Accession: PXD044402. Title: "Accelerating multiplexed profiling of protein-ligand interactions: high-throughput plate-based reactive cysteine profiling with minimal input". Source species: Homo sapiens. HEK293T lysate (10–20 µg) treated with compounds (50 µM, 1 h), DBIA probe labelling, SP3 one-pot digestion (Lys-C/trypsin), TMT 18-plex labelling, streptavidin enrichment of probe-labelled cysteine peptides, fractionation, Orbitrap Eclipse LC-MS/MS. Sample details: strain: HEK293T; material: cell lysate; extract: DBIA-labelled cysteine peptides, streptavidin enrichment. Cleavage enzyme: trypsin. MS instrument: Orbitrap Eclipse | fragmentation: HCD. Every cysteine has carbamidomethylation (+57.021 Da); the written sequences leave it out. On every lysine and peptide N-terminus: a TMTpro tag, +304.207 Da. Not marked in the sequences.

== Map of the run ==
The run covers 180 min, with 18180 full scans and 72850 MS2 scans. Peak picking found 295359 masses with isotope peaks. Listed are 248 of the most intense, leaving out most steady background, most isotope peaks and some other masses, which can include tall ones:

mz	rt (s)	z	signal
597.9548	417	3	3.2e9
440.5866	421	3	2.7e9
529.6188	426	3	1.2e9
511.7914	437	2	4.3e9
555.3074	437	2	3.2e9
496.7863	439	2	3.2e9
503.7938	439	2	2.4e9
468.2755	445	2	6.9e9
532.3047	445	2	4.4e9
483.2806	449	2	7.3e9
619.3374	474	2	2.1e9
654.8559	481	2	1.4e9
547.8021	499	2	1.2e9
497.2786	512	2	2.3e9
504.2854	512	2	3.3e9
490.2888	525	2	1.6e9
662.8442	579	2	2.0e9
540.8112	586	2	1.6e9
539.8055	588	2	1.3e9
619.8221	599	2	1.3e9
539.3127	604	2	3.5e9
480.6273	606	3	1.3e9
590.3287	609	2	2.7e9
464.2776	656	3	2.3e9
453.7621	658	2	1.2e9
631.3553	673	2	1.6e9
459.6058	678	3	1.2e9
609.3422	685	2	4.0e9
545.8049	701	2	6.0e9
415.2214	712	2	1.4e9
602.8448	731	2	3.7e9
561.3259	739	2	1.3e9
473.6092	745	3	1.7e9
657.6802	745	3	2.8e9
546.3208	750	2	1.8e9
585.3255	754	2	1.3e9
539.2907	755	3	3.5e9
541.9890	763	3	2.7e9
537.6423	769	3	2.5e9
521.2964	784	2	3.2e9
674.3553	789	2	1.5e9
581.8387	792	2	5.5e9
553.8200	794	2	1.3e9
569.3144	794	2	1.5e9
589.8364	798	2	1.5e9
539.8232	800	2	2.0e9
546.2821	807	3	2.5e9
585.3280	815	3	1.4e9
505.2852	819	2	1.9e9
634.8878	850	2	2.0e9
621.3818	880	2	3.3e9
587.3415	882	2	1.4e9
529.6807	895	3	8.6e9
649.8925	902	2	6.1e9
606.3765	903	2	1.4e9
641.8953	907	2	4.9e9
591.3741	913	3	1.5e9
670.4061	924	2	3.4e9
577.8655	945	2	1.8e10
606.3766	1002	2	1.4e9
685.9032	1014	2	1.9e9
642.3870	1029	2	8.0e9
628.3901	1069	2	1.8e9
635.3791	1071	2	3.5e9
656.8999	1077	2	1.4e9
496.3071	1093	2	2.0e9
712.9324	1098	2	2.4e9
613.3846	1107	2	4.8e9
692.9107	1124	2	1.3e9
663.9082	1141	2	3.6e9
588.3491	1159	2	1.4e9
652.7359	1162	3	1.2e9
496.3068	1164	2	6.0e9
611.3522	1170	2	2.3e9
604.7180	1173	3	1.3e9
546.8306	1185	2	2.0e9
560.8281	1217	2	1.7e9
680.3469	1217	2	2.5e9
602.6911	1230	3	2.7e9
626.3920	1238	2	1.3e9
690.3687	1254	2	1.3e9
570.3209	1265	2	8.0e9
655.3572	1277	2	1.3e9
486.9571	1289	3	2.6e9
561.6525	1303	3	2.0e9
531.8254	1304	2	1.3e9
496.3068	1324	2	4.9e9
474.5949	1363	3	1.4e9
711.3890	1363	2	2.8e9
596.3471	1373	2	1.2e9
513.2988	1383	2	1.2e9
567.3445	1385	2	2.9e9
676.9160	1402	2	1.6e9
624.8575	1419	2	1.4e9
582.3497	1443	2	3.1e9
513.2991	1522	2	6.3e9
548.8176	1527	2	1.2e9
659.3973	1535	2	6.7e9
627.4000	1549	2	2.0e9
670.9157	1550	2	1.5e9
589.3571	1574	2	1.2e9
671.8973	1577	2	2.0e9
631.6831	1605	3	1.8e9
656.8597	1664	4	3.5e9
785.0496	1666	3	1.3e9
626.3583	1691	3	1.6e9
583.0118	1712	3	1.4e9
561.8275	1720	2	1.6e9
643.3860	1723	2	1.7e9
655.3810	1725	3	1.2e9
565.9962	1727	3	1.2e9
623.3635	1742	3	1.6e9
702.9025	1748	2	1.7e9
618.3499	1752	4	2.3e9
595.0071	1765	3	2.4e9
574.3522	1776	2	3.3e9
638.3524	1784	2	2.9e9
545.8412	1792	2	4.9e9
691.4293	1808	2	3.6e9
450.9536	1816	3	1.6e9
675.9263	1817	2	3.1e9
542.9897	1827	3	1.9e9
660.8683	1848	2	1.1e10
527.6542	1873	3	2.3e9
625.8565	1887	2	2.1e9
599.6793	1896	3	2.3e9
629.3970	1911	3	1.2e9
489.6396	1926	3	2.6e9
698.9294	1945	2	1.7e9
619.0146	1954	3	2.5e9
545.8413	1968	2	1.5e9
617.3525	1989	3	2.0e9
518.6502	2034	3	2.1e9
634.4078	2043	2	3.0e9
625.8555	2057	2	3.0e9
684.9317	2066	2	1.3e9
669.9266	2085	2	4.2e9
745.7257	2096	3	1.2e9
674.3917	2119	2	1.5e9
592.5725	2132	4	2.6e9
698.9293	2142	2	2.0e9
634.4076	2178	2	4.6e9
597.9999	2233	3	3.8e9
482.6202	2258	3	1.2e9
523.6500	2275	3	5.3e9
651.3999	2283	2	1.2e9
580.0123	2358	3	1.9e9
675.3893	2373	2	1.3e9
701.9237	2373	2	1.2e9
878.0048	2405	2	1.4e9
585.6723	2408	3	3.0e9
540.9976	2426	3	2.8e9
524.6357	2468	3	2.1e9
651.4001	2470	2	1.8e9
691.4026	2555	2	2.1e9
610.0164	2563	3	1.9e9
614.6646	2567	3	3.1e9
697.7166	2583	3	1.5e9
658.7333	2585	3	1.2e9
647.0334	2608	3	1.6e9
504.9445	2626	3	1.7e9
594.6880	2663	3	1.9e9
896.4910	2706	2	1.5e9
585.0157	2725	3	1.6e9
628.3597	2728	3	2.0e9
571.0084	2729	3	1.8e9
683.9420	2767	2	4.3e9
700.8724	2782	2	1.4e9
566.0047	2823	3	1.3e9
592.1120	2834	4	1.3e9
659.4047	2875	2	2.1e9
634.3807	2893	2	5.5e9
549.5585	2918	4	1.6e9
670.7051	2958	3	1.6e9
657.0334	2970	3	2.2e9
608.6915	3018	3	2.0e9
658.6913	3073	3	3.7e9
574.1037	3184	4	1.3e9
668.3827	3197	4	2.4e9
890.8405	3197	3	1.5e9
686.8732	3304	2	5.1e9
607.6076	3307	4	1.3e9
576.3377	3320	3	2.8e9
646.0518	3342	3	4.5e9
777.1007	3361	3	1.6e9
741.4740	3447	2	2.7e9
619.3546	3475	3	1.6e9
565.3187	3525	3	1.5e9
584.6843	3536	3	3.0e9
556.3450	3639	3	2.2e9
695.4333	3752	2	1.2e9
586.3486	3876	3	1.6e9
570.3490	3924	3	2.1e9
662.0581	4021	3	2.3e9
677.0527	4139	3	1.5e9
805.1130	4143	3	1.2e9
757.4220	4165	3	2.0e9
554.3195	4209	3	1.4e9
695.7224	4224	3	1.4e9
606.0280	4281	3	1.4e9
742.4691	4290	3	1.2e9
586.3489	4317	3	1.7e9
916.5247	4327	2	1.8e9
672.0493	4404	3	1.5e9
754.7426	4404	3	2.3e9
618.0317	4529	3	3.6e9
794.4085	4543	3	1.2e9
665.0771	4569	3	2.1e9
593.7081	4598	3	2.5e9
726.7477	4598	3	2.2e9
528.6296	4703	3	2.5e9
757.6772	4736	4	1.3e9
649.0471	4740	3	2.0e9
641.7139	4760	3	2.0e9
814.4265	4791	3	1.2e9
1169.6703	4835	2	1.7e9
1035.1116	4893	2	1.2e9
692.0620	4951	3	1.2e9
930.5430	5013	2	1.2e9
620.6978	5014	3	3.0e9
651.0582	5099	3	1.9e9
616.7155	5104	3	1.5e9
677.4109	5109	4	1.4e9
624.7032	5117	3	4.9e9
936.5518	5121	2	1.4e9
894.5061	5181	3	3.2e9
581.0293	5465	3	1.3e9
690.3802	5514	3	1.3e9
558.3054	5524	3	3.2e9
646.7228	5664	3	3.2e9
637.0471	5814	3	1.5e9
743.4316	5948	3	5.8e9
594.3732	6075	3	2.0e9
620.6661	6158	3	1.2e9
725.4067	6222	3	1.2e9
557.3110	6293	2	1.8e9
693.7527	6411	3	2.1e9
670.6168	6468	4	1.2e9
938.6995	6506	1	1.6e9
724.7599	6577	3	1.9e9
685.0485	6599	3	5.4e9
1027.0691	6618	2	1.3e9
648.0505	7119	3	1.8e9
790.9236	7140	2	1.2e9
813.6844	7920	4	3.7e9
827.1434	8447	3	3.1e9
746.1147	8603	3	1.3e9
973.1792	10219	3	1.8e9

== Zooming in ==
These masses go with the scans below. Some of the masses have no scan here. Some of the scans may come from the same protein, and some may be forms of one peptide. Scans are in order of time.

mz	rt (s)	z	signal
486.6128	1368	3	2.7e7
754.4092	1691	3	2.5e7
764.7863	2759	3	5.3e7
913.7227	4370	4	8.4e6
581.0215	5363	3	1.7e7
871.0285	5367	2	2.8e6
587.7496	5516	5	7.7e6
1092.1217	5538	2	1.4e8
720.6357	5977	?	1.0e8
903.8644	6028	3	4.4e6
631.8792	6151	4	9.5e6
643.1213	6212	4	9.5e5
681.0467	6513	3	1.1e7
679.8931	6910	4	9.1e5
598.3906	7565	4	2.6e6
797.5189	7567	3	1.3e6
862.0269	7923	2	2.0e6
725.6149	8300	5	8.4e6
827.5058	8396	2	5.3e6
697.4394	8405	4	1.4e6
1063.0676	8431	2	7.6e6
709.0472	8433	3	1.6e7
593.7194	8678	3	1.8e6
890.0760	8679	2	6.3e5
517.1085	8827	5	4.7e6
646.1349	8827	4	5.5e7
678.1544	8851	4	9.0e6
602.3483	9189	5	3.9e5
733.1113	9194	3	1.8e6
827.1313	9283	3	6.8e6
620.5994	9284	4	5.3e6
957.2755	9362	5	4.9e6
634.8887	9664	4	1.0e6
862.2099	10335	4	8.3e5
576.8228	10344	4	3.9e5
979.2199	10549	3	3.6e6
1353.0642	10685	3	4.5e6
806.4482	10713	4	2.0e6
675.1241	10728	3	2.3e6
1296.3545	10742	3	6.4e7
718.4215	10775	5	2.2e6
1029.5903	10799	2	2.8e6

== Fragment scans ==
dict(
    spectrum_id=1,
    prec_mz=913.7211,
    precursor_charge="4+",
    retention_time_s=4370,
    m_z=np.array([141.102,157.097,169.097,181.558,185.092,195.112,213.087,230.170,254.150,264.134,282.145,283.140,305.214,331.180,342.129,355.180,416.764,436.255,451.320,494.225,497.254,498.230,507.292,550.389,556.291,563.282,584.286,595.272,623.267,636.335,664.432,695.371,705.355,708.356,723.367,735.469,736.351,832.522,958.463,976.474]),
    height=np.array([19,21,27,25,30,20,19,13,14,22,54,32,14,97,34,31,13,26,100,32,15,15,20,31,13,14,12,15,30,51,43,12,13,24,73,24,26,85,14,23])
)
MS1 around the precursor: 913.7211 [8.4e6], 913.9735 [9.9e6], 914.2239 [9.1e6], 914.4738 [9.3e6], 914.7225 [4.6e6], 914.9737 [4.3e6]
Peptide candidates: no confident match

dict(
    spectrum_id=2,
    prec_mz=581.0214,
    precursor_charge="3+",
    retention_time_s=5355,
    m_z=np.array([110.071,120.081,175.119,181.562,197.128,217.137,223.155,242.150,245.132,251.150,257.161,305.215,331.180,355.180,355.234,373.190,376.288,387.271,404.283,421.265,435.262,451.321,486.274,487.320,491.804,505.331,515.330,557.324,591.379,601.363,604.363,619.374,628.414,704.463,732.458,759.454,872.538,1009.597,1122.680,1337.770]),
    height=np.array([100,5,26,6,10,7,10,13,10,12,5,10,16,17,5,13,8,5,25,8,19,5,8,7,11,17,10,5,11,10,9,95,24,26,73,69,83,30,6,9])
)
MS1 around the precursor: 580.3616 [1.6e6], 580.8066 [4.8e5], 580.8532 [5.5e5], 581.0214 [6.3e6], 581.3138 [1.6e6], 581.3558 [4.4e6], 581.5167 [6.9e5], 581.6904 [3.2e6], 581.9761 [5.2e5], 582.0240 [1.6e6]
Peptide candidates:
- VTNLHLMLQLVR: 99%
Source protein: General vesicular transport factor p115 (USO1, O60763)
Ion assignments:
  110.071 immonium H
  175.119 y1
  217.137 internal-LM-CO
  223.155 internal-LH-CO
  242.150 internal-LQ
  245.132 internal-LM
  251.150 internal-LH
  257.161 y2-NH3
  305.215 intact tag
  355.234 internal-LQL
  373.190 internal-MLQ
  376.288 a1
  387.271 y3
  404.283 b1
  435.262 b5^2+
  486.274 internal-LMLQ
  487.320 b2-H2O
  491.804 b6^2+
  505.331 b2
  515.330 y4
  557.324 b7^2+
  591.379 a3
  601.363 b3-H2O
  619.374 b3
  628.414 y5
  704.463 a4
  732.458 b4
  759.454 y6
  872.538 y7
  1009.597 y8
  1122.680 y9
  1337.770 y11

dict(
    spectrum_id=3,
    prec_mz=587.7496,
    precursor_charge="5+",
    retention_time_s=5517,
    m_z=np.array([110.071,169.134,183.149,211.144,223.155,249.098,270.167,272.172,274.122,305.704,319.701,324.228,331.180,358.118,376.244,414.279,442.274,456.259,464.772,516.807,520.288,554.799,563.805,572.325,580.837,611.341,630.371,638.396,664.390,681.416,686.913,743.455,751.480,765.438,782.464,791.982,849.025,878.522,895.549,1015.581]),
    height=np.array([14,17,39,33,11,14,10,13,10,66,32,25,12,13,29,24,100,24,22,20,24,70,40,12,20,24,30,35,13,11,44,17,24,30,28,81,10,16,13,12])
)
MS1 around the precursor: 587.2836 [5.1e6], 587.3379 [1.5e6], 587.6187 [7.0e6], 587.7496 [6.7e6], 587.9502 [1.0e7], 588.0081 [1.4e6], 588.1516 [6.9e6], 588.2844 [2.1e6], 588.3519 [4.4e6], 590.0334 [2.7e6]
Peptide candidates:
- HPVLCQSLLPILVQHITGPVRPR: 99%
Source protein: Myb-binding protein 1A (MYBBP1A, Q9BQG0)
Ion assignments:
  110.071 immonium H
  183.149 internal-LP-CO
  211.144 internal-LP
  270.167 b2^2+
  272.172 y2
  274.122 internal-LC
  319.701 b3^2+
  324.228 internal-LLP
  376.244 b4^2+
  414.279 a1
  442.274 b1
  456.259 b5^2+
  516.807 y9^2+
  520.288 b6^2+
  554.799 b7-H2O^2+
  563.805 b7^2+
  572.325 y10-NH3^2+
  580.837 y10^2+
  611.341 b8-H2O^2+
  630.371 y11^2+
  638.396 b3
  664.390 y6-NH3
  681.416 y6
  686.913 y12^2+
  743.455 y13^2+
  751.480 b4
  765.438 y7-NH3
  782.464 y7
  791.982 y14^2+
  878.522 y8-NH3
  895.549 y8
  1015.581 y9-NH3

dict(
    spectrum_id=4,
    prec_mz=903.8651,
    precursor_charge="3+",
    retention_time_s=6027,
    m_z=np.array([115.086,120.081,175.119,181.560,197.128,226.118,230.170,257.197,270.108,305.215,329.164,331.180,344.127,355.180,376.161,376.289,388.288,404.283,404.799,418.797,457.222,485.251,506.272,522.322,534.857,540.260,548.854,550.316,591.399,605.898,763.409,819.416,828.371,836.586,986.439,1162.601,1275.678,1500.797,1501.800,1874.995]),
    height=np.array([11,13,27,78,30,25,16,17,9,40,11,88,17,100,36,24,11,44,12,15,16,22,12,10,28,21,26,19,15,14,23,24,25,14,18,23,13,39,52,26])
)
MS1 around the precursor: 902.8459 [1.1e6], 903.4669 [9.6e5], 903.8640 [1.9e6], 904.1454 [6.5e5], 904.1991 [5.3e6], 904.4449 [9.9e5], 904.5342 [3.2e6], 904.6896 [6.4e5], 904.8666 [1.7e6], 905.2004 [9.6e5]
Peptide candidates:
- VKPYLPMIIAPLFRELNS: 30%
Source protein: Small subunit processome component 20 homolog (UTP20, O75691), if the peptide is right
Ion assignments:
  120.081 immonium F
  305.215 intact tag
  376.289 a1
  404.283 b1
  418.797 b2^2+
  548.854 b4^2+
  836.586 b2

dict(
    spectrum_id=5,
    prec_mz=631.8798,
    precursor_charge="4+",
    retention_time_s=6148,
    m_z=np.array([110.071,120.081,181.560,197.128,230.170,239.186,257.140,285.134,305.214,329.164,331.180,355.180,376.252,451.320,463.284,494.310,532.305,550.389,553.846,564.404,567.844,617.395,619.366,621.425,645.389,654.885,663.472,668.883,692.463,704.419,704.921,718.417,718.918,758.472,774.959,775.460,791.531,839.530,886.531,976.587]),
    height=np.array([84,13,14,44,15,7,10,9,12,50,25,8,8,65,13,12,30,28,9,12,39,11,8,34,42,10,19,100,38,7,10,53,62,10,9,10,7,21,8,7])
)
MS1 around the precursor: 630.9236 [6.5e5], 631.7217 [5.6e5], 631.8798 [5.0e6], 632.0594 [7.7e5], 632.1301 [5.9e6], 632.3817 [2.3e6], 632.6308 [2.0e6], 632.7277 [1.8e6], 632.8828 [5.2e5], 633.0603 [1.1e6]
Peptide candidates:
- KYSFMAVIHFAGLK: 99%
Source protein: UDP-glucose 4-epimerase (GALE, Q14376)
Ion assignments:
  110.071 immonium H
  120.081 immonium F
  257.140 internal-HF-CO
  285.134 internal-HF
  305.214 intact tag
  451.320 y1
  494.310 b3^2+
  564.404 y2
  567.844 b4^2+
  621.425 y3
  668.883 b6^2+
  692.463 y4
  718.417 b7^2+
  718.918 b7^2+ iso1
  774.959 b8^2+
  775.460 b8^2+ iso1
  839.530 y5
  976.587 y6

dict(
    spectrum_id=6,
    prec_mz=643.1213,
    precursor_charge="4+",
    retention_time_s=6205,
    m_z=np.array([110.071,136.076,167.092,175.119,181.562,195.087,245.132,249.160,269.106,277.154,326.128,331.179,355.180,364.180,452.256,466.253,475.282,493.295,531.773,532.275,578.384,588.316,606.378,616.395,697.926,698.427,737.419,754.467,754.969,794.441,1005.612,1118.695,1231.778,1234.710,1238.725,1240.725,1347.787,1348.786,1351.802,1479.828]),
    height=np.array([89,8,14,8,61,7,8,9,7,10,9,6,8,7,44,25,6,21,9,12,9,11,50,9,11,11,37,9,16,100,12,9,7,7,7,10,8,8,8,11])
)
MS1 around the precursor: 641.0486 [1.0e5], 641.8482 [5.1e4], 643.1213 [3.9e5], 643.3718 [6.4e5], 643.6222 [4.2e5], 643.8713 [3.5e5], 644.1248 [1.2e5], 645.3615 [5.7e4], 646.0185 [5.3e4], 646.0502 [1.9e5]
Peptide candidates:
- STLMGHMLYLLGNINKR: 99%
Source protein: HBS1-like protein (HBS1L, Q9Y450)
Ion assignments:
  110.071 immonium H
  136.076 immonium Y
  167.092 internal-GH-CO
  175.119 y1
  195.087 internal-GH
  245.132 internal-LM
  249.160 internal-LY-CO
  269.106 internal-HM
  277.154 internal-LY
  326.128 internal-MGH
  466.253 b6^2+
  475.282 b2-H2O
  493.295 b2
  531.773 b7^2+
  578.384 a3
  588.316 b8^2+
  606.378 b3
  616.395 y8^2+
  697.926 y9^2+
  698.427 y9^2+ iso1
  737.419 b4
  754.467 y10^2+
  754.969 y10^2+ iso1
  794.441 b5
  1005.612 y6
  1118.695 y7
  1231.778 y8

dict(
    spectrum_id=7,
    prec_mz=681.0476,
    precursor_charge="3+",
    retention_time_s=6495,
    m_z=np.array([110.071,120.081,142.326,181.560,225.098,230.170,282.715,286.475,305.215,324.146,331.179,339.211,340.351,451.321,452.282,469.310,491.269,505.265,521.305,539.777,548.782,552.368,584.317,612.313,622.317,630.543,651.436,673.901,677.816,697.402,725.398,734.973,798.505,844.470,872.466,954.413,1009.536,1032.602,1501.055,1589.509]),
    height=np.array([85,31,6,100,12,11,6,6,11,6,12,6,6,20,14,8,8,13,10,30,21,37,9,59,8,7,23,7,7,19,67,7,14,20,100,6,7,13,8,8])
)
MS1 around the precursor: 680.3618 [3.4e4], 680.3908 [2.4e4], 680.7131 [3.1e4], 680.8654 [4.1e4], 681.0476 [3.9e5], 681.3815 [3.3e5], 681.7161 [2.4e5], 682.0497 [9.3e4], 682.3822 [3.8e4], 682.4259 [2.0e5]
Peptide candidates:
- FCLFHSFFVTK: 99%
Source protein: Myb-binding protein 1A (MYBBP1A, Q9BQG0)
Ion assignments:
  110.071 immonium H
  120.081 immonium F
  225.098 internal-HS
  305.215 intact tag
  451.321 y1
  452.282 b1
  505.265 b5^2+
  539.777 b6-H2O^2+
  548.782 b6^2+
  552.368 y2
  584.317 a2
  612.313 b2
  622.317 b7^2+
  651.436 y3
  697.402 a3
  725.398 b3
  798.505 y4
  844.470 a4
  872.466 b4
  1032.602 y6

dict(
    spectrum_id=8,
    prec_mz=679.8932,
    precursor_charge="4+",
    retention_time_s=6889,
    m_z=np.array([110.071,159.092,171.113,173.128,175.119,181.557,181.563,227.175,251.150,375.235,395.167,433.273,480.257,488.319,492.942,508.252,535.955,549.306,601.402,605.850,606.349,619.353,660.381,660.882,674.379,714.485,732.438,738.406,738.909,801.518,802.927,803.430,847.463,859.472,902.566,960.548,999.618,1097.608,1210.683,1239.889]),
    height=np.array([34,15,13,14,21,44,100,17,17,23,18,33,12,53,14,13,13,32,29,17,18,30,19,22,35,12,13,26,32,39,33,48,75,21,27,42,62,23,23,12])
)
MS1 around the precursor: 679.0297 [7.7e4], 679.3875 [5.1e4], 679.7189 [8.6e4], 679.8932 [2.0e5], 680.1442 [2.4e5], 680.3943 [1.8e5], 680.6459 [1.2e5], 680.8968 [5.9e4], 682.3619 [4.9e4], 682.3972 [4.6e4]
Peptide candidates:
- QWLDLHLHQEIPTSLLILSR: 99%
Source protein: Mitochondrial proton/calcium exchanger protein (LETM1, O95202)
Ion assignments:
  110.071 immonium H
  159.092 immonium W
  175.119 y1
  227.175 internal-LL
  251.150 internal-LH
  375.235 y3
  395.167 internal-HQE
  433.273 b1
  488.319 y4
  508.252 internal-LHQE
  549.306 b6^2+
  601.402 y5
  605.850 b7^2+
  606.349 b7^2+ iso1
  619.353 b2
  674.379 b8^2+
  714.485 y6
  732.438 b3
  738.406 b9^2+
  738.909 b9^2+ iso1
  801.518 y7
  802.927 b10^2+
  803.430 b10^2+ iso1
  847.463 b4
  859.472 b11^2+
  902.566 y8
  960.548 b5
  999.618 y9
  1097.608 b6
  1210.683 b7

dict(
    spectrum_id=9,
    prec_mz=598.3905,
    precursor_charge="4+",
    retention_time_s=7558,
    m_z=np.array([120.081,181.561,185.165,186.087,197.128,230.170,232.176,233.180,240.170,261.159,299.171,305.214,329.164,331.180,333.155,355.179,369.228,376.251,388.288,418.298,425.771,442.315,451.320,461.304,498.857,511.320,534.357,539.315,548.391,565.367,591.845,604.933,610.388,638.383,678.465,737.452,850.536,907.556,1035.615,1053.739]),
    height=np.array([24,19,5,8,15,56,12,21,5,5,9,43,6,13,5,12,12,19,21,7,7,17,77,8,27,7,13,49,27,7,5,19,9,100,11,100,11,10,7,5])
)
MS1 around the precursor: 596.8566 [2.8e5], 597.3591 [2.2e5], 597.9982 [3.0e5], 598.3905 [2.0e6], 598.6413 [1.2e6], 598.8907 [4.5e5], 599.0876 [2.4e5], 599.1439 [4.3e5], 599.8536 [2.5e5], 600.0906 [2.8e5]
Peptide candidates:
- AYVVLGQFLVLKK: 99%
Source protein: Barrier-to-autointegration factor (BANF1, O75531)
Ion assignments:
  120.081 immonium F
  186.087 internal-GQ
  261.159 internal-FL
  299.171 internal-LGQ
  305.214 intact tag
  333.155 internal-GQF
  376.251 b1
  442.315 y2^2+
  451.320 y1
  498.857 y3^2+
  511.320 a2
  539.315 b2
  548.391 y4^2+
  604.933 y5^2+
  610.388 a3
  638.383 b3
  678.465 y6^2+
  737.452 b4
  850.536 b5
  907.556 b6
  1035.615 b7

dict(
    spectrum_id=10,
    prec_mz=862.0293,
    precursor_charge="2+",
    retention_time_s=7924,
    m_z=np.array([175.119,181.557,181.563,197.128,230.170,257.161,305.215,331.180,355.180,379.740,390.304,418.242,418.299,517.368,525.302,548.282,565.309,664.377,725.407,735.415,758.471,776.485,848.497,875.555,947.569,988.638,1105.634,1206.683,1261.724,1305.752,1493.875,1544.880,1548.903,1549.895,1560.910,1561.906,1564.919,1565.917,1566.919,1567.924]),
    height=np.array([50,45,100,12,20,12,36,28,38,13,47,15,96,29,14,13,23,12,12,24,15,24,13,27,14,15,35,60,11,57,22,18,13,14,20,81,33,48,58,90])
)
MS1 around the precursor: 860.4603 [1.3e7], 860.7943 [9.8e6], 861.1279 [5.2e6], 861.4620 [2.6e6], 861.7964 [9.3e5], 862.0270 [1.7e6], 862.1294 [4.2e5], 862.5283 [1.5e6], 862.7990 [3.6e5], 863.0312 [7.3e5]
Peptide candidates:
- LVTGTVLAVFGSVR: 99%
Source protein: DNA polymerase delta subunit 2 (POLD2, P49005)
Ion assignments:
  175.119 y1
  257.161 y2-NH3
  305.215 intact tag
  390.304 a1
  418.242 y4
  418.299 b1
  517.368 b2
  548.282 y5-NH3
  565.309 y5
  664.377 y6
  735.415 y7
  758.471 b5-H2O
  776.485 b5
  848.497 y8
  875.555 b6
  947.569 y9
  988.638 b7
  1105.634 y11
  1206.683 y12
  1305.752 y13

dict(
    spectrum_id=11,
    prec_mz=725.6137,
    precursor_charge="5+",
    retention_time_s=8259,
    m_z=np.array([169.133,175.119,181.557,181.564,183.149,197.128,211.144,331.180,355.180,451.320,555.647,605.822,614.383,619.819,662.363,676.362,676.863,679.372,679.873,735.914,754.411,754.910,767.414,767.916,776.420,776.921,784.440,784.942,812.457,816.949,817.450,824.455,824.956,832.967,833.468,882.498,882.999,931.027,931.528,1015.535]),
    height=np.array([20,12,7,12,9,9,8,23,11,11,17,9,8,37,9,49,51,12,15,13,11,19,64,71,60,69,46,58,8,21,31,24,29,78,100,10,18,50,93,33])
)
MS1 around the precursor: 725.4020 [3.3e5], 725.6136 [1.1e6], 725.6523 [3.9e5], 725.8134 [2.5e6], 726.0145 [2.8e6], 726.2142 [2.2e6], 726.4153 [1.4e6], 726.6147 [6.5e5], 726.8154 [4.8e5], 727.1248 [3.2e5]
Peptide candidates:
- YARPEWMIVTVLPVPPLSVRPAVVMQGSAR: 90%
Source protein: DNA-directed RNA polymerase II subunit RPB1 (POLR2A, P24928)
Ion assignments:
  169.133 internal-PV-CO
  175.119 y1
  183.149 internal-LP-CO
  197.128 internal-PV
  211.144 internal-LP
  555.647 y16^3+
  619.819 b7^2+
  676.362 b8^2+
  676.863 b8^2+ iso1
  679.372 y13^2+
  679.873 y13^2+ iso1
  735.914 y14^2+
  767.414 b10-H2O^2+
  767.916 b10-H2O^2+ iso1
  776.420 b10^2+
  776.921 b10^2+ iso1
  784.440 y15^2+
  784.942 y15^2+ iso1
  816.949 b11-H2O^2+
  817.450 b11-H2O^2+ iso1
  824.455 y16-NH3^2+
  824.956 y16-NH3^2+ iso1
  832.967 y16^2+
  833.468 y16^2+ iso1
  882.498 b12^2+
  882.999 b12^2+ iso1
  931.027 b13^2+
  931.528 b13^2+ iso1
  1015.535 y10

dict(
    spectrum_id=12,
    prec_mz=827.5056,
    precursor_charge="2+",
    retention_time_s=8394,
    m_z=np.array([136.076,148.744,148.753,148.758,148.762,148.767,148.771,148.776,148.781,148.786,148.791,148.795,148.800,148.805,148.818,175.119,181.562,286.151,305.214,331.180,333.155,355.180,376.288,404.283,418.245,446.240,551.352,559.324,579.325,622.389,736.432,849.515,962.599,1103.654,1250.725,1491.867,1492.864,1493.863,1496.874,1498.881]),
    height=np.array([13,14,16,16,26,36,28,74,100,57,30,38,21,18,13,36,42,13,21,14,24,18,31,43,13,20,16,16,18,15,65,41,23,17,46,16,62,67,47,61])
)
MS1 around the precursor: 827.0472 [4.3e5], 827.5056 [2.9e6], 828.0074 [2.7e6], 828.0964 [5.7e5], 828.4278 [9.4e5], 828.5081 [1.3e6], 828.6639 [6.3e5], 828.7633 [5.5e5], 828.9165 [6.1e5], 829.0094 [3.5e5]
Peptide candidates:
- VFANILLYIQR: 99%
Source protein: Eukaryotic translation initiation factor 3 subunit L (EIF3L, Q9Y262)
Ion assignments:
  136.076 immonium Y
  175.119 y1
  286.151 y2-NH3
  305.214 intact tag
  333.155 internal-FAN
  376.288 a1
  404.283 b1
  446.240 internal-FANI
  551.352 b2
  579.325 y4
  622.389 b3
  736.432 b4
  849.515 b5
  962.599 b6
  1103.654 y9
  1250.725 y10

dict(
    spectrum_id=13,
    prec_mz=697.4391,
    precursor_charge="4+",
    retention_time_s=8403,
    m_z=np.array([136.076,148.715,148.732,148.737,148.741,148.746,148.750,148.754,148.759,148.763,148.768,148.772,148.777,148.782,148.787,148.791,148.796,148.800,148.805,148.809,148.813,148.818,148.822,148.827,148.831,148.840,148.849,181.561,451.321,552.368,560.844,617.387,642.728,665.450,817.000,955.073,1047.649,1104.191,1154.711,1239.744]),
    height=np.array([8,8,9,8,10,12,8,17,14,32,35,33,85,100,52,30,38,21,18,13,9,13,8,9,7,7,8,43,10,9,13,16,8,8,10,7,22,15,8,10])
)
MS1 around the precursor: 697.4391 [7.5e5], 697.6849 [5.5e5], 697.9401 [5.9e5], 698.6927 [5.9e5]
Peptide candidates:
- RALAQYLLFLRLYPVLTK: 90%
Source protein: Peroxisomal membrane protein 2 (PXMP2, Q9NR77)
Ion assignments:
  136.076 immonium Y
  451.321 y1
  552.368 y2
  560.844 b7^2+
  617.387 b8^2+
  642.728 b13^3+
  665.450 y3
  817.000 b11-NH3^2+
  955.073 b13-NH3^2+
  1154.711 y17-H2O^2+

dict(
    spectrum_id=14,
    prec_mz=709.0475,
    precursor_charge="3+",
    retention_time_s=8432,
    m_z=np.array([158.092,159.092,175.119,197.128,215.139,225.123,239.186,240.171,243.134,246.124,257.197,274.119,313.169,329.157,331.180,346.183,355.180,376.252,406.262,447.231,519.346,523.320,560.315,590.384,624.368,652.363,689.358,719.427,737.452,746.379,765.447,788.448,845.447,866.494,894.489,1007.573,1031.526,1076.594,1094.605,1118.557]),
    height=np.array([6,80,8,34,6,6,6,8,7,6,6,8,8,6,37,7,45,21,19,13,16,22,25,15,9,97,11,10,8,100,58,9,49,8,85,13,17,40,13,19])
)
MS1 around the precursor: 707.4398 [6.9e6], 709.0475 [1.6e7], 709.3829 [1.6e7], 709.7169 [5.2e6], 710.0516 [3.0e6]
Peptide candidates:
- AFELELSWVGELTNGR: 99%
Source protein: Proteasome subunit alpha type-3 (PSMA3, P25788)
Ion assignments:
  158.092 y1-NH3
  159.092 immonium W
  175.119 y1
  197.128 internal-LT-H2O
  215.139 internal-LT
  225.123 internal-EL-H2O
  243.134 internal-EL
  246.124 internal-SW-CO
  274.119 internal-SW
  329.157 y3-NH3
  346.183 y3
  376.252 b1
  447.231 y4
  523.320 b2
  560.315 y5
  624.368 a3
  652.363 b3
  689.358 y6
  737.452 a4
  746.379 y7
  765.447 b4
  845.447 y8
  866.494 a5
  894.489 b5
  1007.573 b6
  1031.526 y9
  1076.594 b7-H2O
  1094.605 b7
  1118.557 y10

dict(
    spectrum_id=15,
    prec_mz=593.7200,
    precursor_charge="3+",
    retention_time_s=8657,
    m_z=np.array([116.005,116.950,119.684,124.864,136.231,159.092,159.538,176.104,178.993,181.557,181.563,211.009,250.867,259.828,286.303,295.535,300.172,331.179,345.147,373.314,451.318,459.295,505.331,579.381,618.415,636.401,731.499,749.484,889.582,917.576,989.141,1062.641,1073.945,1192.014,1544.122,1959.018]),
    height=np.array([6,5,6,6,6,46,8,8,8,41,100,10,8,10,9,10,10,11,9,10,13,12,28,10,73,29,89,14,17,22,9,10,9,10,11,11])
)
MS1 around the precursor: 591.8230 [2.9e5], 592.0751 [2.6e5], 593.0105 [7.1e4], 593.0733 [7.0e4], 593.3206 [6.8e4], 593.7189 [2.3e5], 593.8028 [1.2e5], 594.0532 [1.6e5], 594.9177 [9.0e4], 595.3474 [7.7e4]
Peptide candidates:
- SLLIWIIGQK: 99%
Source protein: AP-5 complex subunit mu-1 (AP5M1, Q9H0R1)
Ion assignments:
  159.092 immonium W
  300.172 internal-IW
  451.318 y1
  505.331 b2
  579.381 y2
  618.415 b3
  636.401 y3
  731.499 b4
  749.484 y4
  889.582 a5
  917.576 b5

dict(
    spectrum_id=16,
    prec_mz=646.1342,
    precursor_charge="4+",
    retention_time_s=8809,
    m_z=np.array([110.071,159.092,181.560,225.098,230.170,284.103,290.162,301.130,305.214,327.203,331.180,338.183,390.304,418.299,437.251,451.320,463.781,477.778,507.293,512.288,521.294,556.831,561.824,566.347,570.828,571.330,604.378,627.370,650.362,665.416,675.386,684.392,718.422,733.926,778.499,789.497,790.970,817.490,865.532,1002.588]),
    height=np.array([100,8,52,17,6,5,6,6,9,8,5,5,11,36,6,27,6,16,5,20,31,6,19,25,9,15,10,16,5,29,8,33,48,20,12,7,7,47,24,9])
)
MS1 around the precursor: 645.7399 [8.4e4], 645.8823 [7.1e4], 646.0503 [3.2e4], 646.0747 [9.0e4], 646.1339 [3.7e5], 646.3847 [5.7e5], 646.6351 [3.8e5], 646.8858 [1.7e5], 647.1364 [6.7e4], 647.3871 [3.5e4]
Peptide candidates:
- IWNVHSVLNVLHSLVDK: 99%
Source protein: Eukaryotic translation initiation factor 3 subunit L (EIF3L, Q9Y262)
Ion assignments:
  110.071 immonium H
  159.092 immonium W
  225.098 internal-HS
  301.130 internal-WN
  305.214 intact tag
  327.203 internal-VLN
  338.183 internal-LHS
  390.304 a1
  418.299 b1
  437.251 internal-HSVL
  451.320 y1
  477.778 b5^2+
  512.288 b6-H2O^2+
  521.294 b6^2+
  561.824 b7-H2O^2+
  566.347 y2
  570.828 b7^2+
  604.378 b2
  627.370 b8^2+
  665.416 y3
  675.386 b9-H2O^2+
  684.392 b9^2+
  718.422 b3
  733.926 b10^2+
  778.499 y4
  789.497 a4
  817.490 b4
  865.532 y5
  1002.588 y6

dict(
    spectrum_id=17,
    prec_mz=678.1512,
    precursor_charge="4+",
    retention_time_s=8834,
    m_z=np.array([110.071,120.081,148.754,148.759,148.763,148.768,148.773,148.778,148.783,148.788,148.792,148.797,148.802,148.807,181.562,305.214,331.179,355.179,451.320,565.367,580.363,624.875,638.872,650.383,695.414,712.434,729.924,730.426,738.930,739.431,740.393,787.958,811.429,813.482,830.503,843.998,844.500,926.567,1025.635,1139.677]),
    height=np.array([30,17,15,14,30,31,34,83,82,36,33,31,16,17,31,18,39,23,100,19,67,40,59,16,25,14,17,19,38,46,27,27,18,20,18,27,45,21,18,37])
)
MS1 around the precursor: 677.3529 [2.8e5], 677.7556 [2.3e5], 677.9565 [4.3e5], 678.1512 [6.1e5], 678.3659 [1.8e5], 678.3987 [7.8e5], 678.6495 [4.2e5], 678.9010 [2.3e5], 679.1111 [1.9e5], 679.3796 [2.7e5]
Peptide candidates:
- FIFTLVGGHISPLLVACEK: 99%
Source protein: 2-hydroxyacyl-CoA lyase 2 (ILVBL, A1L0T0)
Ion assignments:
  110.071 immonium H
  120.081 immonium F
  305.214 intact tag
  451.320 y1
  565.367 b2
  580.363 y2
  638.872 b9^2+
  695.414 b10^2+
  712.434 b3
  729.924 b11-H2O^2+
  730.426 b11-H2O^2+ iso1
  738.930 b11^2+
  739.431 b11^2+ iso1
  740.393 y3
  811.429 y4
  813.482 b4
  843.998 b13^2+
  844.500 b13^2+ iso1
  926.567 b5
  1025.635 b6
  1139.677 b8

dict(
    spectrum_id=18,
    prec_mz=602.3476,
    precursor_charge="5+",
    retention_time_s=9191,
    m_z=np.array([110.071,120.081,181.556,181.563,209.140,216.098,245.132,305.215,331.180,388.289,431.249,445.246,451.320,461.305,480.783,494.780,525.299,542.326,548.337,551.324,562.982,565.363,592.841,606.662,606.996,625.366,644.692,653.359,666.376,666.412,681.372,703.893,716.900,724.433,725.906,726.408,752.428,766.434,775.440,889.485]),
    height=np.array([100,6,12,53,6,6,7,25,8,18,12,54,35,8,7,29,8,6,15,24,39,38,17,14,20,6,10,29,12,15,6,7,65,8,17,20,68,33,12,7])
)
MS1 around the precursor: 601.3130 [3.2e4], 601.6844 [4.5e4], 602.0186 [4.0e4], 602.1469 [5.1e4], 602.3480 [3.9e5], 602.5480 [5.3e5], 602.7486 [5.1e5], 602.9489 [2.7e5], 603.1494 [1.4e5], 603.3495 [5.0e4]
Peptide candidates:
- GYQVHVLTFTVHMLLQGLTNK: 99%
Source protein: Small subunit processome component 20 homolog (UTP20, O75691)
Ion assignments:
  110.071 immonium H
  120.081 immonium F
  216.098 internal-TN
  245.132 internal-ML
  305.215 intact tag
  445.246 b5^2+
  451.320 y1
  494.780 b6^2+
  525.299 b2
  548.337 y2-NH3
  551.324 b7^2+
  562.982 b12^3+
  565.363 y2
  592.841 b8-H2O^2+
  606.662 b13^3+
  606.996 b13^3+ iso1
  625.366 a3
  653.359 b3
  666.376 b9-H2O^2+
  666.412 y3
  716.900 b10-H2O^2+
  724.433 a4
  725.906 b10^2+
  726.408 b10^2+ iso1
  752.428 b4
  766.434 b11-H2O^2+
  775.440 b11^2+
  889.485 b5

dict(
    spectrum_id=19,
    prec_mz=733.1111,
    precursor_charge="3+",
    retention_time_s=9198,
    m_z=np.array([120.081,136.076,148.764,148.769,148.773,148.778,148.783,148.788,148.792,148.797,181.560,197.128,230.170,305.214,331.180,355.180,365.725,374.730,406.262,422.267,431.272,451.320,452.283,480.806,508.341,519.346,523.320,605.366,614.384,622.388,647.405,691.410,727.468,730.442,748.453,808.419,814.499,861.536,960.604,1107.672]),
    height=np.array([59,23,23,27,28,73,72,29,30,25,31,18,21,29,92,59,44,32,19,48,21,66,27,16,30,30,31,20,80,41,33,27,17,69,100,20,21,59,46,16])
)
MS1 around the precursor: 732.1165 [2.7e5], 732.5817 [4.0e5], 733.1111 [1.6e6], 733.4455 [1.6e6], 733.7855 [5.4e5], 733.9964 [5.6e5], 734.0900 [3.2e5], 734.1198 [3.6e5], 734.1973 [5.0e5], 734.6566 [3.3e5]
Peptide candidates:
- TIQTIVFLYSLYK: 99%
Source protein: Chromodomain-helicase-DNA-binding protein 3 (CHD3, Q12873)
Ion assignments:
  120.081 immonium F
  136.076 immonium Y
  305.214 intact tag
  406.262 b1
  451.320 y1
  519.346 b2
  614.384 y2
  647.405 b3
  727.468 y3
  730.442 b4-H2O
  748.453 b4
  814.499 y4
  861.536 b5
  960.604 b6
  1107.672 b7

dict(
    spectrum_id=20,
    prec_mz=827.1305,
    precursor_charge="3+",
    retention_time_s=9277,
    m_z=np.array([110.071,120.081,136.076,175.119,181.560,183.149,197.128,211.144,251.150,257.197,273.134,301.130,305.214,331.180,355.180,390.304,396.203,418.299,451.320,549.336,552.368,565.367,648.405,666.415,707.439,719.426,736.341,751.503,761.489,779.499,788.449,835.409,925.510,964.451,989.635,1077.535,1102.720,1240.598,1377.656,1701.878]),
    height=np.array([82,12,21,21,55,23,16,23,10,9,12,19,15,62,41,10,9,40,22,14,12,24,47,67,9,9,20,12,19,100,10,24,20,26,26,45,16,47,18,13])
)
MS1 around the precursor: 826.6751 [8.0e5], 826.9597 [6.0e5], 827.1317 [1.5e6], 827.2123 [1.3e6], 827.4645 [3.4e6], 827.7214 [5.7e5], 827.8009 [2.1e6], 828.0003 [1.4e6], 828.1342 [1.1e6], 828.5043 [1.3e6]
Peptide candidates:
- LFTLPLLHYLEVSGCGSLR: 99%
Source protein: Leucine-rich repeat-containing protein 47 (LRRC47, Q8N1G4)
Ion assignments:
  110.071 immonium H
  120.081 immonium F
  136.076 immonium Y
  175.119 y1
  183.149 internal-LP-CO
  211.144 internal-LP
  251.150 internal-LH
  273.134 internal-HY-CO
  301.130 internal-HY
  305.214 intact tag
  390.304 a1
  418.299 b1
  565.367 b2
  648.405 b3-H2O
  666.415 b3
  736.341 y7
  751.503 a4
  761.489 b4-H2O
  779.499 b4
  835.409 y8
  964.451 y9
  989.635 b6
  1077.535 y10
  1102.720 b7
  1240.598 y11
  1377.656 y12

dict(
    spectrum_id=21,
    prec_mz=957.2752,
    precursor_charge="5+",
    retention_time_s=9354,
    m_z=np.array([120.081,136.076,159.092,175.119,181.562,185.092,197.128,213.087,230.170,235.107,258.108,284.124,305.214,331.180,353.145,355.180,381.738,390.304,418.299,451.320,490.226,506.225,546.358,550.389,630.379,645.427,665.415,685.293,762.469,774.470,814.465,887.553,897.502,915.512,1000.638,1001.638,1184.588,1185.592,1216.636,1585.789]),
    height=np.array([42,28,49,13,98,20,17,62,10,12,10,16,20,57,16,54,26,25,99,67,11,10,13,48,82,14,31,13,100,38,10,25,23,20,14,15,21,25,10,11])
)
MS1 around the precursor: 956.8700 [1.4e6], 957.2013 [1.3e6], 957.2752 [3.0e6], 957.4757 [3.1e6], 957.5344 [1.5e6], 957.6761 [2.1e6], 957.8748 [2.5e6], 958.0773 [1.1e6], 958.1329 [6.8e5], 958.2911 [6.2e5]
Peptide candidates:
- IPDPSTWNLNPDASYVYYCANETVHGVEFDFIPDVK picked at isotope +1: 35%
- IPDPSTWN[Deamidated]LNPDASYVYYCANETVHGVEFDFIPDVK: 15%
Either deamidation, or the instrument picked a heavier isotope.
Source protein: Phosphoserine aminotransferase (PSAT1, Q9Y617), if the peptide is right
Ion assignments (first sequence):
  120.081 immonium F
  136.076 immonium Y
  159.092 immonium W
  185.092 internal-PS
  213.087 internal-PD
  284.124 internal-PDA
  305.214 intact tag
  381.738 y4^2+
  390.304 a1
  418.299 b1
  451.320 y1
  550.389 y2
  630.379 b3
  665.415 y3
  762.469 y4
  814.465 b5
  897.502 b6-H2O
  915.512 b6

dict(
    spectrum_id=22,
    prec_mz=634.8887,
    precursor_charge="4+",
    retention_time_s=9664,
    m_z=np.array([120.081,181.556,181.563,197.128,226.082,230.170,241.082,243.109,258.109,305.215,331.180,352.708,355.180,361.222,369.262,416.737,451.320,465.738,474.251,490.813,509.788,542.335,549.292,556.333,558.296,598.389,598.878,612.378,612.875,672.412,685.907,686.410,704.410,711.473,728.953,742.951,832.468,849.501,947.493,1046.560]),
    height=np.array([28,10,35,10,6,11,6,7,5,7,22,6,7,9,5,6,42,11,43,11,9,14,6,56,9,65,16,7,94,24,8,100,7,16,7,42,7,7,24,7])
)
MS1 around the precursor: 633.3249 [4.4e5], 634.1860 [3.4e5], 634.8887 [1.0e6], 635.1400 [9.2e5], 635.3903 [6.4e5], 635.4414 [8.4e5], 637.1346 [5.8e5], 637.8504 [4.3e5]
Peptide candidates:
- KWGMLFLVNQLFK: 99%
Source protein: PCI domain-containing protein 2 (PCID2, Q5JVF3)
Ion assignments:
  120.081 immonium F
  243.109 internal-NQ
  305.215 intact tag
  369.262 b1^2+
  451.320 y1
  490.813 b3^2+
  556.333 b4^2+
  598.389 y2
  612.875 b5^2+
  686.410 b6^2+
  711.473 y3
  742.951 b7^2+
  849.501 b9^2+

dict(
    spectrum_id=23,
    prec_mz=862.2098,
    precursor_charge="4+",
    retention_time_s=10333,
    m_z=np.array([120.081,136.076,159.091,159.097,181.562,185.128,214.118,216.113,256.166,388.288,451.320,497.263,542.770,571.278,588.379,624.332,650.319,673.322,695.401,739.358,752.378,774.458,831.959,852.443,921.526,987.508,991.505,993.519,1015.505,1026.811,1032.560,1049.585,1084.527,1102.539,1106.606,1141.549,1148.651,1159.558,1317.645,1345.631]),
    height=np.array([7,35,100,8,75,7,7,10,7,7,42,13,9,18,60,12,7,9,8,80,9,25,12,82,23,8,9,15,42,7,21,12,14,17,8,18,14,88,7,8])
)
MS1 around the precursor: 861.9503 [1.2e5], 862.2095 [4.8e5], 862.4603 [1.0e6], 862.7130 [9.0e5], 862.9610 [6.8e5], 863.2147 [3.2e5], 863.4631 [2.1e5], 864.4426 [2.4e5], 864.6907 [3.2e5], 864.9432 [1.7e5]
Peptide candidates:
- FGDDLYSGWLAAALGTNLQVQFWHK: 99%
Source protein: Deoxyribonuclease-2-alpha (DNASE2, O00115)
Ion assignments:
  120.081 immonium F
  136.076 immonium Y
  159.091 immonium W
  185.128 internal-LA
  214.118 internal-AAA
  256.166 internal-LAA
  451.320 y1
  588.379 y2
  624.332 b3
  695.401 y8^2+
  739.358 b4
  774.458 y3
  852.443 b5
  921.526 y4
  987.508 a6
  1015.505 b6
  1032.560 y5-NH3
  1049.585 y5
  1084.527 b7-H2O
  1102.539 b7
  1141.549 b8-H2O
  1148.651 y6
  1159.558 b8
  1317.645 a9
  1345.631 b9

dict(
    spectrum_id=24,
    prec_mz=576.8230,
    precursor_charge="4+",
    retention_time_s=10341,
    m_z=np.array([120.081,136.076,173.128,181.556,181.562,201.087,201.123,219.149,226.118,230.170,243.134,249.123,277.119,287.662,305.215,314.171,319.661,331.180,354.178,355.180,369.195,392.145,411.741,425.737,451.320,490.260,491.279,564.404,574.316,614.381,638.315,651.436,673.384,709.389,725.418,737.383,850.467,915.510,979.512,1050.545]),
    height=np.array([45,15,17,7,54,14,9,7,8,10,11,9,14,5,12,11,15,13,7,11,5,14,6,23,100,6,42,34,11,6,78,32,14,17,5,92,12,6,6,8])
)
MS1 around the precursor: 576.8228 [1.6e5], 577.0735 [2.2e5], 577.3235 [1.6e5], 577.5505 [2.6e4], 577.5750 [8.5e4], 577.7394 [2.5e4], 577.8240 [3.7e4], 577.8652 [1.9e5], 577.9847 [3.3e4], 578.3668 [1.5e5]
Peptide candidates:
- ADM[Oxidation]VIEAVFEDLSLK: 99%
Source protein: Trifunctional enzyme subunit alpha, mitochondrial (HADHA, P40939)
Ion assignments:
  120.081 immonium F
  173.128 internal-LS-CO
  201.087 internal-EA
  201.123 internal-LS
  243.134 internal-IE
  249.123 internal-FE-CO
  277.119 internal-FE
  305.215 intact tag
  314.171 internal-IEA
  392.145 internal-FED
  451.320 y1
  491.279 b2
  564.404 y2
  574.316 b3-CH4SO
  638.315 b3
  651.436 y3
  673.384 b4-CH4SO
  709.389 a4
  737.383 b4
  850.467 b5
  915.510 b6-CH4SO
  979.512 b6
  1050.545 b7

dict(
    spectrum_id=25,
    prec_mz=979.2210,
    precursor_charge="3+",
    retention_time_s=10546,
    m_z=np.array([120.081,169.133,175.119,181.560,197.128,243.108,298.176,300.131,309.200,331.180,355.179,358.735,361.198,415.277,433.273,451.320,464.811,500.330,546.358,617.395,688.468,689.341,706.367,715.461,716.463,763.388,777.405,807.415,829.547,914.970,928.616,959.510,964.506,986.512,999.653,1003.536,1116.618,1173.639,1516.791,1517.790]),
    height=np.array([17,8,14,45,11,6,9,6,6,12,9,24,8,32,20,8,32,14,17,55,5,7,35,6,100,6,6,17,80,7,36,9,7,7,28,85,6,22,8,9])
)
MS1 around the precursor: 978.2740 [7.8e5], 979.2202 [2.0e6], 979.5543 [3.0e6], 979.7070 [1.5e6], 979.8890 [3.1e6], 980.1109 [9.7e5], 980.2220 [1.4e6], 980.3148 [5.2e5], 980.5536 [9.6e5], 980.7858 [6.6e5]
Peptide candidates:
- QLAVLVAFSSVTNQGLPVTPTFWR: 99%
Source protein: Myb-binding protein 1A (MYBBP1A, Q9BQG0)
Ion assignments:
  120.081 immonium F
  169.133 internal-PV-CO
  175.119 y1
  197.128 internal-PV
  243.108 internal-NQ
  298.176 internal-PVT
  300.131 internal-NQG
  361.198 y2
  433.273 b1
  546.358 b2
  617.395 b3
  688.468 a4
  689.341 y5-NH3
  706.367 y5
  716.463 b4
  807.415 y6
  829.547 b5
  928.616 b6
  986.512 y8-NH3
  999.653 b7
  1003.536 y8
  1116.618 y9
  1173.639 y10
  1516.791 y13
  1517.790 y13 iso1

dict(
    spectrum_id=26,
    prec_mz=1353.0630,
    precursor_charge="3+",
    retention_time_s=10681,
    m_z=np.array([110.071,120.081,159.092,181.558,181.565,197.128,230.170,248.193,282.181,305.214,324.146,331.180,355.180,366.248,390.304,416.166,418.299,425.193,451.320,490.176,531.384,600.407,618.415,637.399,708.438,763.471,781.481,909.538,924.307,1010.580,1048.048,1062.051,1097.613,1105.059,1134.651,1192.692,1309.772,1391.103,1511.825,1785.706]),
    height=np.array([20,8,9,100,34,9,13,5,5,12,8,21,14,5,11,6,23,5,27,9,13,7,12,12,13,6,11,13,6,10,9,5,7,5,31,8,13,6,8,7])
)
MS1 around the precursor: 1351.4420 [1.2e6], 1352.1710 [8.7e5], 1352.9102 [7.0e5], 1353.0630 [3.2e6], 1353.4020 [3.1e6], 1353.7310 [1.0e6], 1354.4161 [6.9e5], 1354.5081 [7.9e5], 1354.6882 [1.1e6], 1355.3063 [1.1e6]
Peptide candidates:
- LLSYQTSLVSDGETWHVMGISSLLPSLEAWK picked at isotope +1: 90%
Source protein: D-3-phosphoglycerate dehydrogenase (PHGDH, O43175)
Ion assignments:
  110.071 immonium H
  159.092 immonium W
  305.214 intact tag
  324.146 internal-WH
  390.304 a1
  418.299 b1
  425.193 internal-TWH
  451.320 y1
  531.384 b2
  600.407 b3-H2O
  618.415 b3
  637.399 y2
  708.438 y3
  763.471 b4-H2O
  781.481 b4
  909.538 b5
  1010.580 b6
  1097.613 b7
  1134.651 y7
  1192.692 b8-H2O
  1309.772 b9
  1511.825 b11

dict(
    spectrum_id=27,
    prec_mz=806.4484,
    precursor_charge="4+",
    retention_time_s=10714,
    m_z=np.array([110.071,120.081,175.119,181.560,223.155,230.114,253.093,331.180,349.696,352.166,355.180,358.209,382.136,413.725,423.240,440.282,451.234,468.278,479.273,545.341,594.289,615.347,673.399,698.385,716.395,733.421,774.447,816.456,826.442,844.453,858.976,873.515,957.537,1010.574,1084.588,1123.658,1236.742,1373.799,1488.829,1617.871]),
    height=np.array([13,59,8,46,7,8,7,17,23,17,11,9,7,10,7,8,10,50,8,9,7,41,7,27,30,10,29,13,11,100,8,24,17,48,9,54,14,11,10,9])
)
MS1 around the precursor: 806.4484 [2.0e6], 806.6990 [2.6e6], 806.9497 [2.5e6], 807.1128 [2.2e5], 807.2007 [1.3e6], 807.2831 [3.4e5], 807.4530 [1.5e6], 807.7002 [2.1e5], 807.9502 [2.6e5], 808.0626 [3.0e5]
Peptide candidates:
- YFTQIVGFFVVEDHILHVTQGLVTR: 99%
Source protein: Exocyst complex component 6 (EXOC6, Q8TAG9)
Ion assignments:
  110.071 immonium H
  120.081 immonium F
  175.119 y1
  230.114 internal-TQ
  253.093 internal-DH
  352.166 internal-GFF
  358.209 y3-NH3
  382.136 internal-EDH
  440.282 a1
  451.234 internal-VGFF
  468.278 b1
  545.341 y5
  615.347 b2
  673.399 y6
  698.385 b3-H2O
  716.395 b3
  774.447 y7
  816.456 a4
  826.442 b4-H2O
  844.453 b4
  858.976 y15^2+
  873.515 y8
  957.537 b5
  1010.574 y9
  1123.658 y10
  1236.742 y11
  1373.799 y12
  1488.829 y13
  1617.871 y14

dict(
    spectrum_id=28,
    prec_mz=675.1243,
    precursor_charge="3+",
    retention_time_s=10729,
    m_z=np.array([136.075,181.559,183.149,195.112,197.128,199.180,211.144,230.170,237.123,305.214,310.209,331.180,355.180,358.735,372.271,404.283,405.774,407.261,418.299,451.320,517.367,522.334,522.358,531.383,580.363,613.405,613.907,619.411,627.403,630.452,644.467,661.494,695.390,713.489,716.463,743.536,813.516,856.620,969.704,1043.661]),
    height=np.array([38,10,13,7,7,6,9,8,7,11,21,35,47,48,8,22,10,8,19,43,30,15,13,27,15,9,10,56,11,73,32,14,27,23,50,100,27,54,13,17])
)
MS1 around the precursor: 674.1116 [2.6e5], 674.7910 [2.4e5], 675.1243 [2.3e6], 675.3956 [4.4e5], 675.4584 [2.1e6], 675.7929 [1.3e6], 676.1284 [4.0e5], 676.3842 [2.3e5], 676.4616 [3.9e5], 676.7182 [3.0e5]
Peptide candidates:
- VLLLLLLQPPPAK: 99%
Source protein: 40-kDa huntingtin-associated protein (F8A1, P23610)
Ion assignments:
  195.112 internal-PP
  305.214 intact tag
  310.209 y3^2+
  358.735 y4^2+
  404.283 b1
  407.261 y5^2+
  451.320 y1
  517.367 b2
  522.358 y2
  619.411 y3
  630.452 b3
  716.463 y4
  743.536 b4
  813.516 y5
  856.620 b5
  969.704 b6

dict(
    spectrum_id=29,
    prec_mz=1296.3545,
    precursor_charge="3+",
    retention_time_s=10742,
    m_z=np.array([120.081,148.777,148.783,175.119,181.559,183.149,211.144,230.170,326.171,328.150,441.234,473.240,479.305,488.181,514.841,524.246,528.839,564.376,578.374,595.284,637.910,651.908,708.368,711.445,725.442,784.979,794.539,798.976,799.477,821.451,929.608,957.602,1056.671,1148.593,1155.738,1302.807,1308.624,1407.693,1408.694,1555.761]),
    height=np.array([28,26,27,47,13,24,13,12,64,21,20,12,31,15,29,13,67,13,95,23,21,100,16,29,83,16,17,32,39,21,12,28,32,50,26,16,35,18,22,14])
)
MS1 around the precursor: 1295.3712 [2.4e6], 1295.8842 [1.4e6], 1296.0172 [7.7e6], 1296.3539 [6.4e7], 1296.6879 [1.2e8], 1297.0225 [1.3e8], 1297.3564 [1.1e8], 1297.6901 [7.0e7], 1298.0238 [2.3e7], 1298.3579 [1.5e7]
Peptide candidates:
- GKYVVFFFYPLDFTFVCPTEIIAFSDR: 99%
Source protein: Peroxiredoxin-1 (PRDX1, Q06830)
Ion assignments:
  120.081 immonium F
  175.119 y1
  183.149 internal-PL-CO
  211.144 internal-PL
  326.171 internal-PLD
  328.150 internal-PTE
  441.234 internal-PTEI
  473.240 internal-PLDF
  479.305 b3^2+
  488.181 internal-CPTE
  524.246 y4
  528.839 b4^2+
  578.374 b5^2+
  595.284 y5
  651.908 b6^2+
  708.368 y6
  725.442 b7^2+
  794.539 b2
  798.976 b8^2+
  799.477 b8^2+ iso1
  821.451 y7
  929.608 a3
  957.602 b3
  1056.671 b4
  1148.593 y10
  1155.738 b5
  1302.807 b6
  1308.624 y11
  1407.693 y12
  1408.694 y12 iso1

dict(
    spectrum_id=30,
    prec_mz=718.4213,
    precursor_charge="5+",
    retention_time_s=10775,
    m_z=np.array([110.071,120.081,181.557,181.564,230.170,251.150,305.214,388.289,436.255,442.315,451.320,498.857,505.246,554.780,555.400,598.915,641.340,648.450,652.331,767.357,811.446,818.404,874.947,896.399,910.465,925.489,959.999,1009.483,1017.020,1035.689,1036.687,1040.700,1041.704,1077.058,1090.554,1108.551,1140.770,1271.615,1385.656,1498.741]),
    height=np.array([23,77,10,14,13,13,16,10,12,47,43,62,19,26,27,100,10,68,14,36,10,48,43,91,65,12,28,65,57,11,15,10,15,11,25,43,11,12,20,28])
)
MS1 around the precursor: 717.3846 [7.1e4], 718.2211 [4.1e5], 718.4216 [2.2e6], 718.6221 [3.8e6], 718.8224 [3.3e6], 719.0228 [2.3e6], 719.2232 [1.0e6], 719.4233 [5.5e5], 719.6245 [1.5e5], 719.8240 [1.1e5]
Peptide candidates:
- MTDDELVYNIHLAVNFLVSLLKK: 99%
Source protein: Large ribosomal subunit protein uL1 (RPL10A, P62906)
Ion assignments:
  110.071 immonium H
  120.081 immonium F
  251.150 internal-IH
  305.214 intact tag
  436.255 b1
  442.315 y2^2+
  451.320 y1
  498.857 y3^2+
  555.400 y4^2+
  598.915 y5^2+
  648.450 y6^2+
  652.331 b3
  767.357 b4
  818.404 b11^2+
  874.947 b12^2+
  896.399 b5
  910.465 b13^2+
  959.999 b14^2+
  1009.483 b6
  1017.020 b15^2+
  1090.554 b16^2+
  1108.551 b7
  1271.615 b8
  1385.656 b9
  1498.741 b10

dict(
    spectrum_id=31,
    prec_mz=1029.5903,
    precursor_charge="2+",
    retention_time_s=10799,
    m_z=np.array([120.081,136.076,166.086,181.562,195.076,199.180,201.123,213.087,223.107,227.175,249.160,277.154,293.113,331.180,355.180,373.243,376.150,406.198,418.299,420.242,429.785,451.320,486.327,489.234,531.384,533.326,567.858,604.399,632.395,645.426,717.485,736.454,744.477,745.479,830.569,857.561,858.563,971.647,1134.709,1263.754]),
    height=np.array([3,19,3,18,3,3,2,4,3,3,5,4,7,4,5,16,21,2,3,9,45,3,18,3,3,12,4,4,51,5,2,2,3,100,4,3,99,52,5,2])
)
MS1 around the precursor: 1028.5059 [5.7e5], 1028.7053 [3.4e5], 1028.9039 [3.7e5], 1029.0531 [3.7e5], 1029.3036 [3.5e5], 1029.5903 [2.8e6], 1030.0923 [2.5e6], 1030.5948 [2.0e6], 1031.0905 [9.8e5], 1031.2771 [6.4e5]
Peptide candidates:
- DLVILLYETALLSSGF: 99%
Source protein: Heat shock protein HSP 90-alpha (HSP90AA1, P07900)
Ion assignments:
  120.081 immonium F
  136.076 immonium Y
  166.086 y1
  199.180 internal-IL-CO
  201.123 internal-LS
  223.107 y2
  227.175 internal-IL
  249.160 internal-LY-CO
  277.154 internal-LY
  293.113 internal-YE
  406.198 internal-LYE
  420.242 b1
  533.326 b2
  604.399 a3
  632.395 b3
  717.485 a4
  745.479 b4
  830.569 a5
  858.563 b5
  971.647 b6
  1134.709 b7
  1263.754 b8

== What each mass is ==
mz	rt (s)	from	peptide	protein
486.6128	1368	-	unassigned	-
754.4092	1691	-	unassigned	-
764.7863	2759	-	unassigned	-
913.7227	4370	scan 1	unassigned	-
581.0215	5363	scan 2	VTNLHLMLQLVR	USO1
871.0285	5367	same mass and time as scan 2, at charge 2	VTNLHLMLQLVR	USO1
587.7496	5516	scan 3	HPVLCQSLLPILVQHITGPVRPR	MYBBP1A
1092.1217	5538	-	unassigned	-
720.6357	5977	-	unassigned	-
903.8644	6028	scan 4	VKPYLPMIIAPLFRELNS (only a guess)	UTP20, if the peptide is right
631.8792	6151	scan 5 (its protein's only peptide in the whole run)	KYSFMAVIHFAGLK	GALE (rests on one peptide)
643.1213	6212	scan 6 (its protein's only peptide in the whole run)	STLMGHMLYLLGNINKR	HBS1L (rests on one peptide)
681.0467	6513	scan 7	FCLFHSFFVTK	MYBBP1A
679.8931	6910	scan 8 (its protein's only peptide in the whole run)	QWLDLHLHQEIPTSLLILSR	LETM1 (rests on one peptide)
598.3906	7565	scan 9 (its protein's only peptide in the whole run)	AYVVLGQFLVLKK	BANF1 (rests on one peptide)
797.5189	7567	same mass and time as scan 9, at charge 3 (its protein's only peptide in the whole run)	AYVVLGQFLVLKK	BANF1 (rests on one peptide)
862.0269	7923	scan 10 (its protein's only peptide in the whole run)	LVTGTVLAVFGSVR	POLD2 (rests on one peptide)
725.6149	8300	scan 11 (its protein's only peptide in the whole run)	YARPEWMIVTVLPVPPLSVRPAVVMQGSAR	POLR2A (rests on one peptide)
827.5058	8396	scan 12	VFANILLYIQR	EIF3L
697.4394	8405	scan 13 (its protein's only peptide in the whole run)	RALAQYLLFLRLYPVLTK	PXMP2 (rests on one peptide)
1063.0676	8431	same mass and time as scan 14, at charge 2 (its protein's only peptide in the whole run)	AFELELSWVGELTNGR	PSMA3 (rests on one peptide)
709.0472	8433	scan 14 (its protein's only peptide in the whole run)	AFELELSWVGELTNGR	PSMA3 (rests on one peptide)
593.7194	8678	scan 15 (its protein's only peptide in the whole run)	SLLIWIIGQK	AP5M1 (rests on one peptide)
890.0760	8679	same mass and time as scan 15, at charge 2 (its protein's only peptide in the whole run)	SLLIWIIGQK	AP5M1 (rests on one peptide)
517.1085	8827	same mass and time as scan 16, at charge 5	IWNVHSVLNVLHSLVDK	EIF3L
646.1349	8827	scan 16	IWNVHSVLNVLHSLVDK	EIF3L
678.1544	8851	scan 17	FIFTLVGGHISPLLVACEK	ILVBL
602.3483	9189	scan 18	GYQVHVLTFTVHMLLQGLTNK	UTP20
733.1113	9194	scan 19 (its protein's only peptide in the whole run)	TIQTIVFLYSLYK	CHD3 (rests on one peptide)
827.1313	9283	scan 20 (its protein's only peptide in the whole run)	LFTLPLLHYLEVSGCGSLR	LRRC47 (rests on one peptide)
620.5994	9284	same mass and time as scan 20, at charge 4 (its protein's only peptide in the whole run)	LFTLPLLHYLEVSGCGSLR	LRRC47 (rests on one peptide)
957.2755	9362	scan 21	IPDPSTWNLNPDASYVYYCANETVHGVEFDFIPDVK picked at isotope +1 (only a guess)	PSAT1, if the peptide is right
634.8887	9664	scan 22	KWGMLFLVNQLFK	PCID2
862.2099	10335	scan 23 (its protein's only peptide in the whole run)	FGDDLYSGWLAAALGTNLQVQFWHK	DNASE2 (rests on one peptide)
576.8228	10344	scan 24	ADM[Oxidation]VIEAVFEDLSLK	HADHA
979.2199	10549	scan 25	QLAVLVAFSSVTNQGLPVTPTFWR	MYBBP1A
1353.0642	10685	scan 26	LLSYQTSLVSDGETWHVMGISSLLPSLEAWK picked at isotope +1	PHGDH
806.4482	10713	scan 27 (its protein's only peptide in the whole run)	YFTQIVGFFVVEDHILHVTQGLVTR	EXOC6 (rests on one peptide)
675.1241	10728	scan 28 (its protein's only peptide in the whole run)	VLLLLLLQPPPAK	F8A1 (rests on one peptide)
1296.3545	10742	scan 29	GKYVVFFFYPLDFTFVCPTEIIAFSDR	PRDX1
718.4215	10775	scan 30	MTDDELVYNIHLAVNFLVSLLKK	RPL10A
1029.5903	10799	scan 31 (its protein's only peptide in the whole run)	DLVILLYETALLSSGF	HSP90AA1 (rests on one peptide)

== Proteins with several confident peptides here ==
- Scans 3, 7 and 25: 3 peptides of Myb-binding protein 1A (MYBBP1A, Q9BQG0). These scans cover residues 370-393, 478-488 and 1005-1027 of its 1328 residues.
- Scans 12 and 16: 2 peptides of Eukaryotic translation initiation factor 3 subunit L (EIF3L, Q9Y262). These scans cover residues 221-237 and 335-345 of its 564 residues.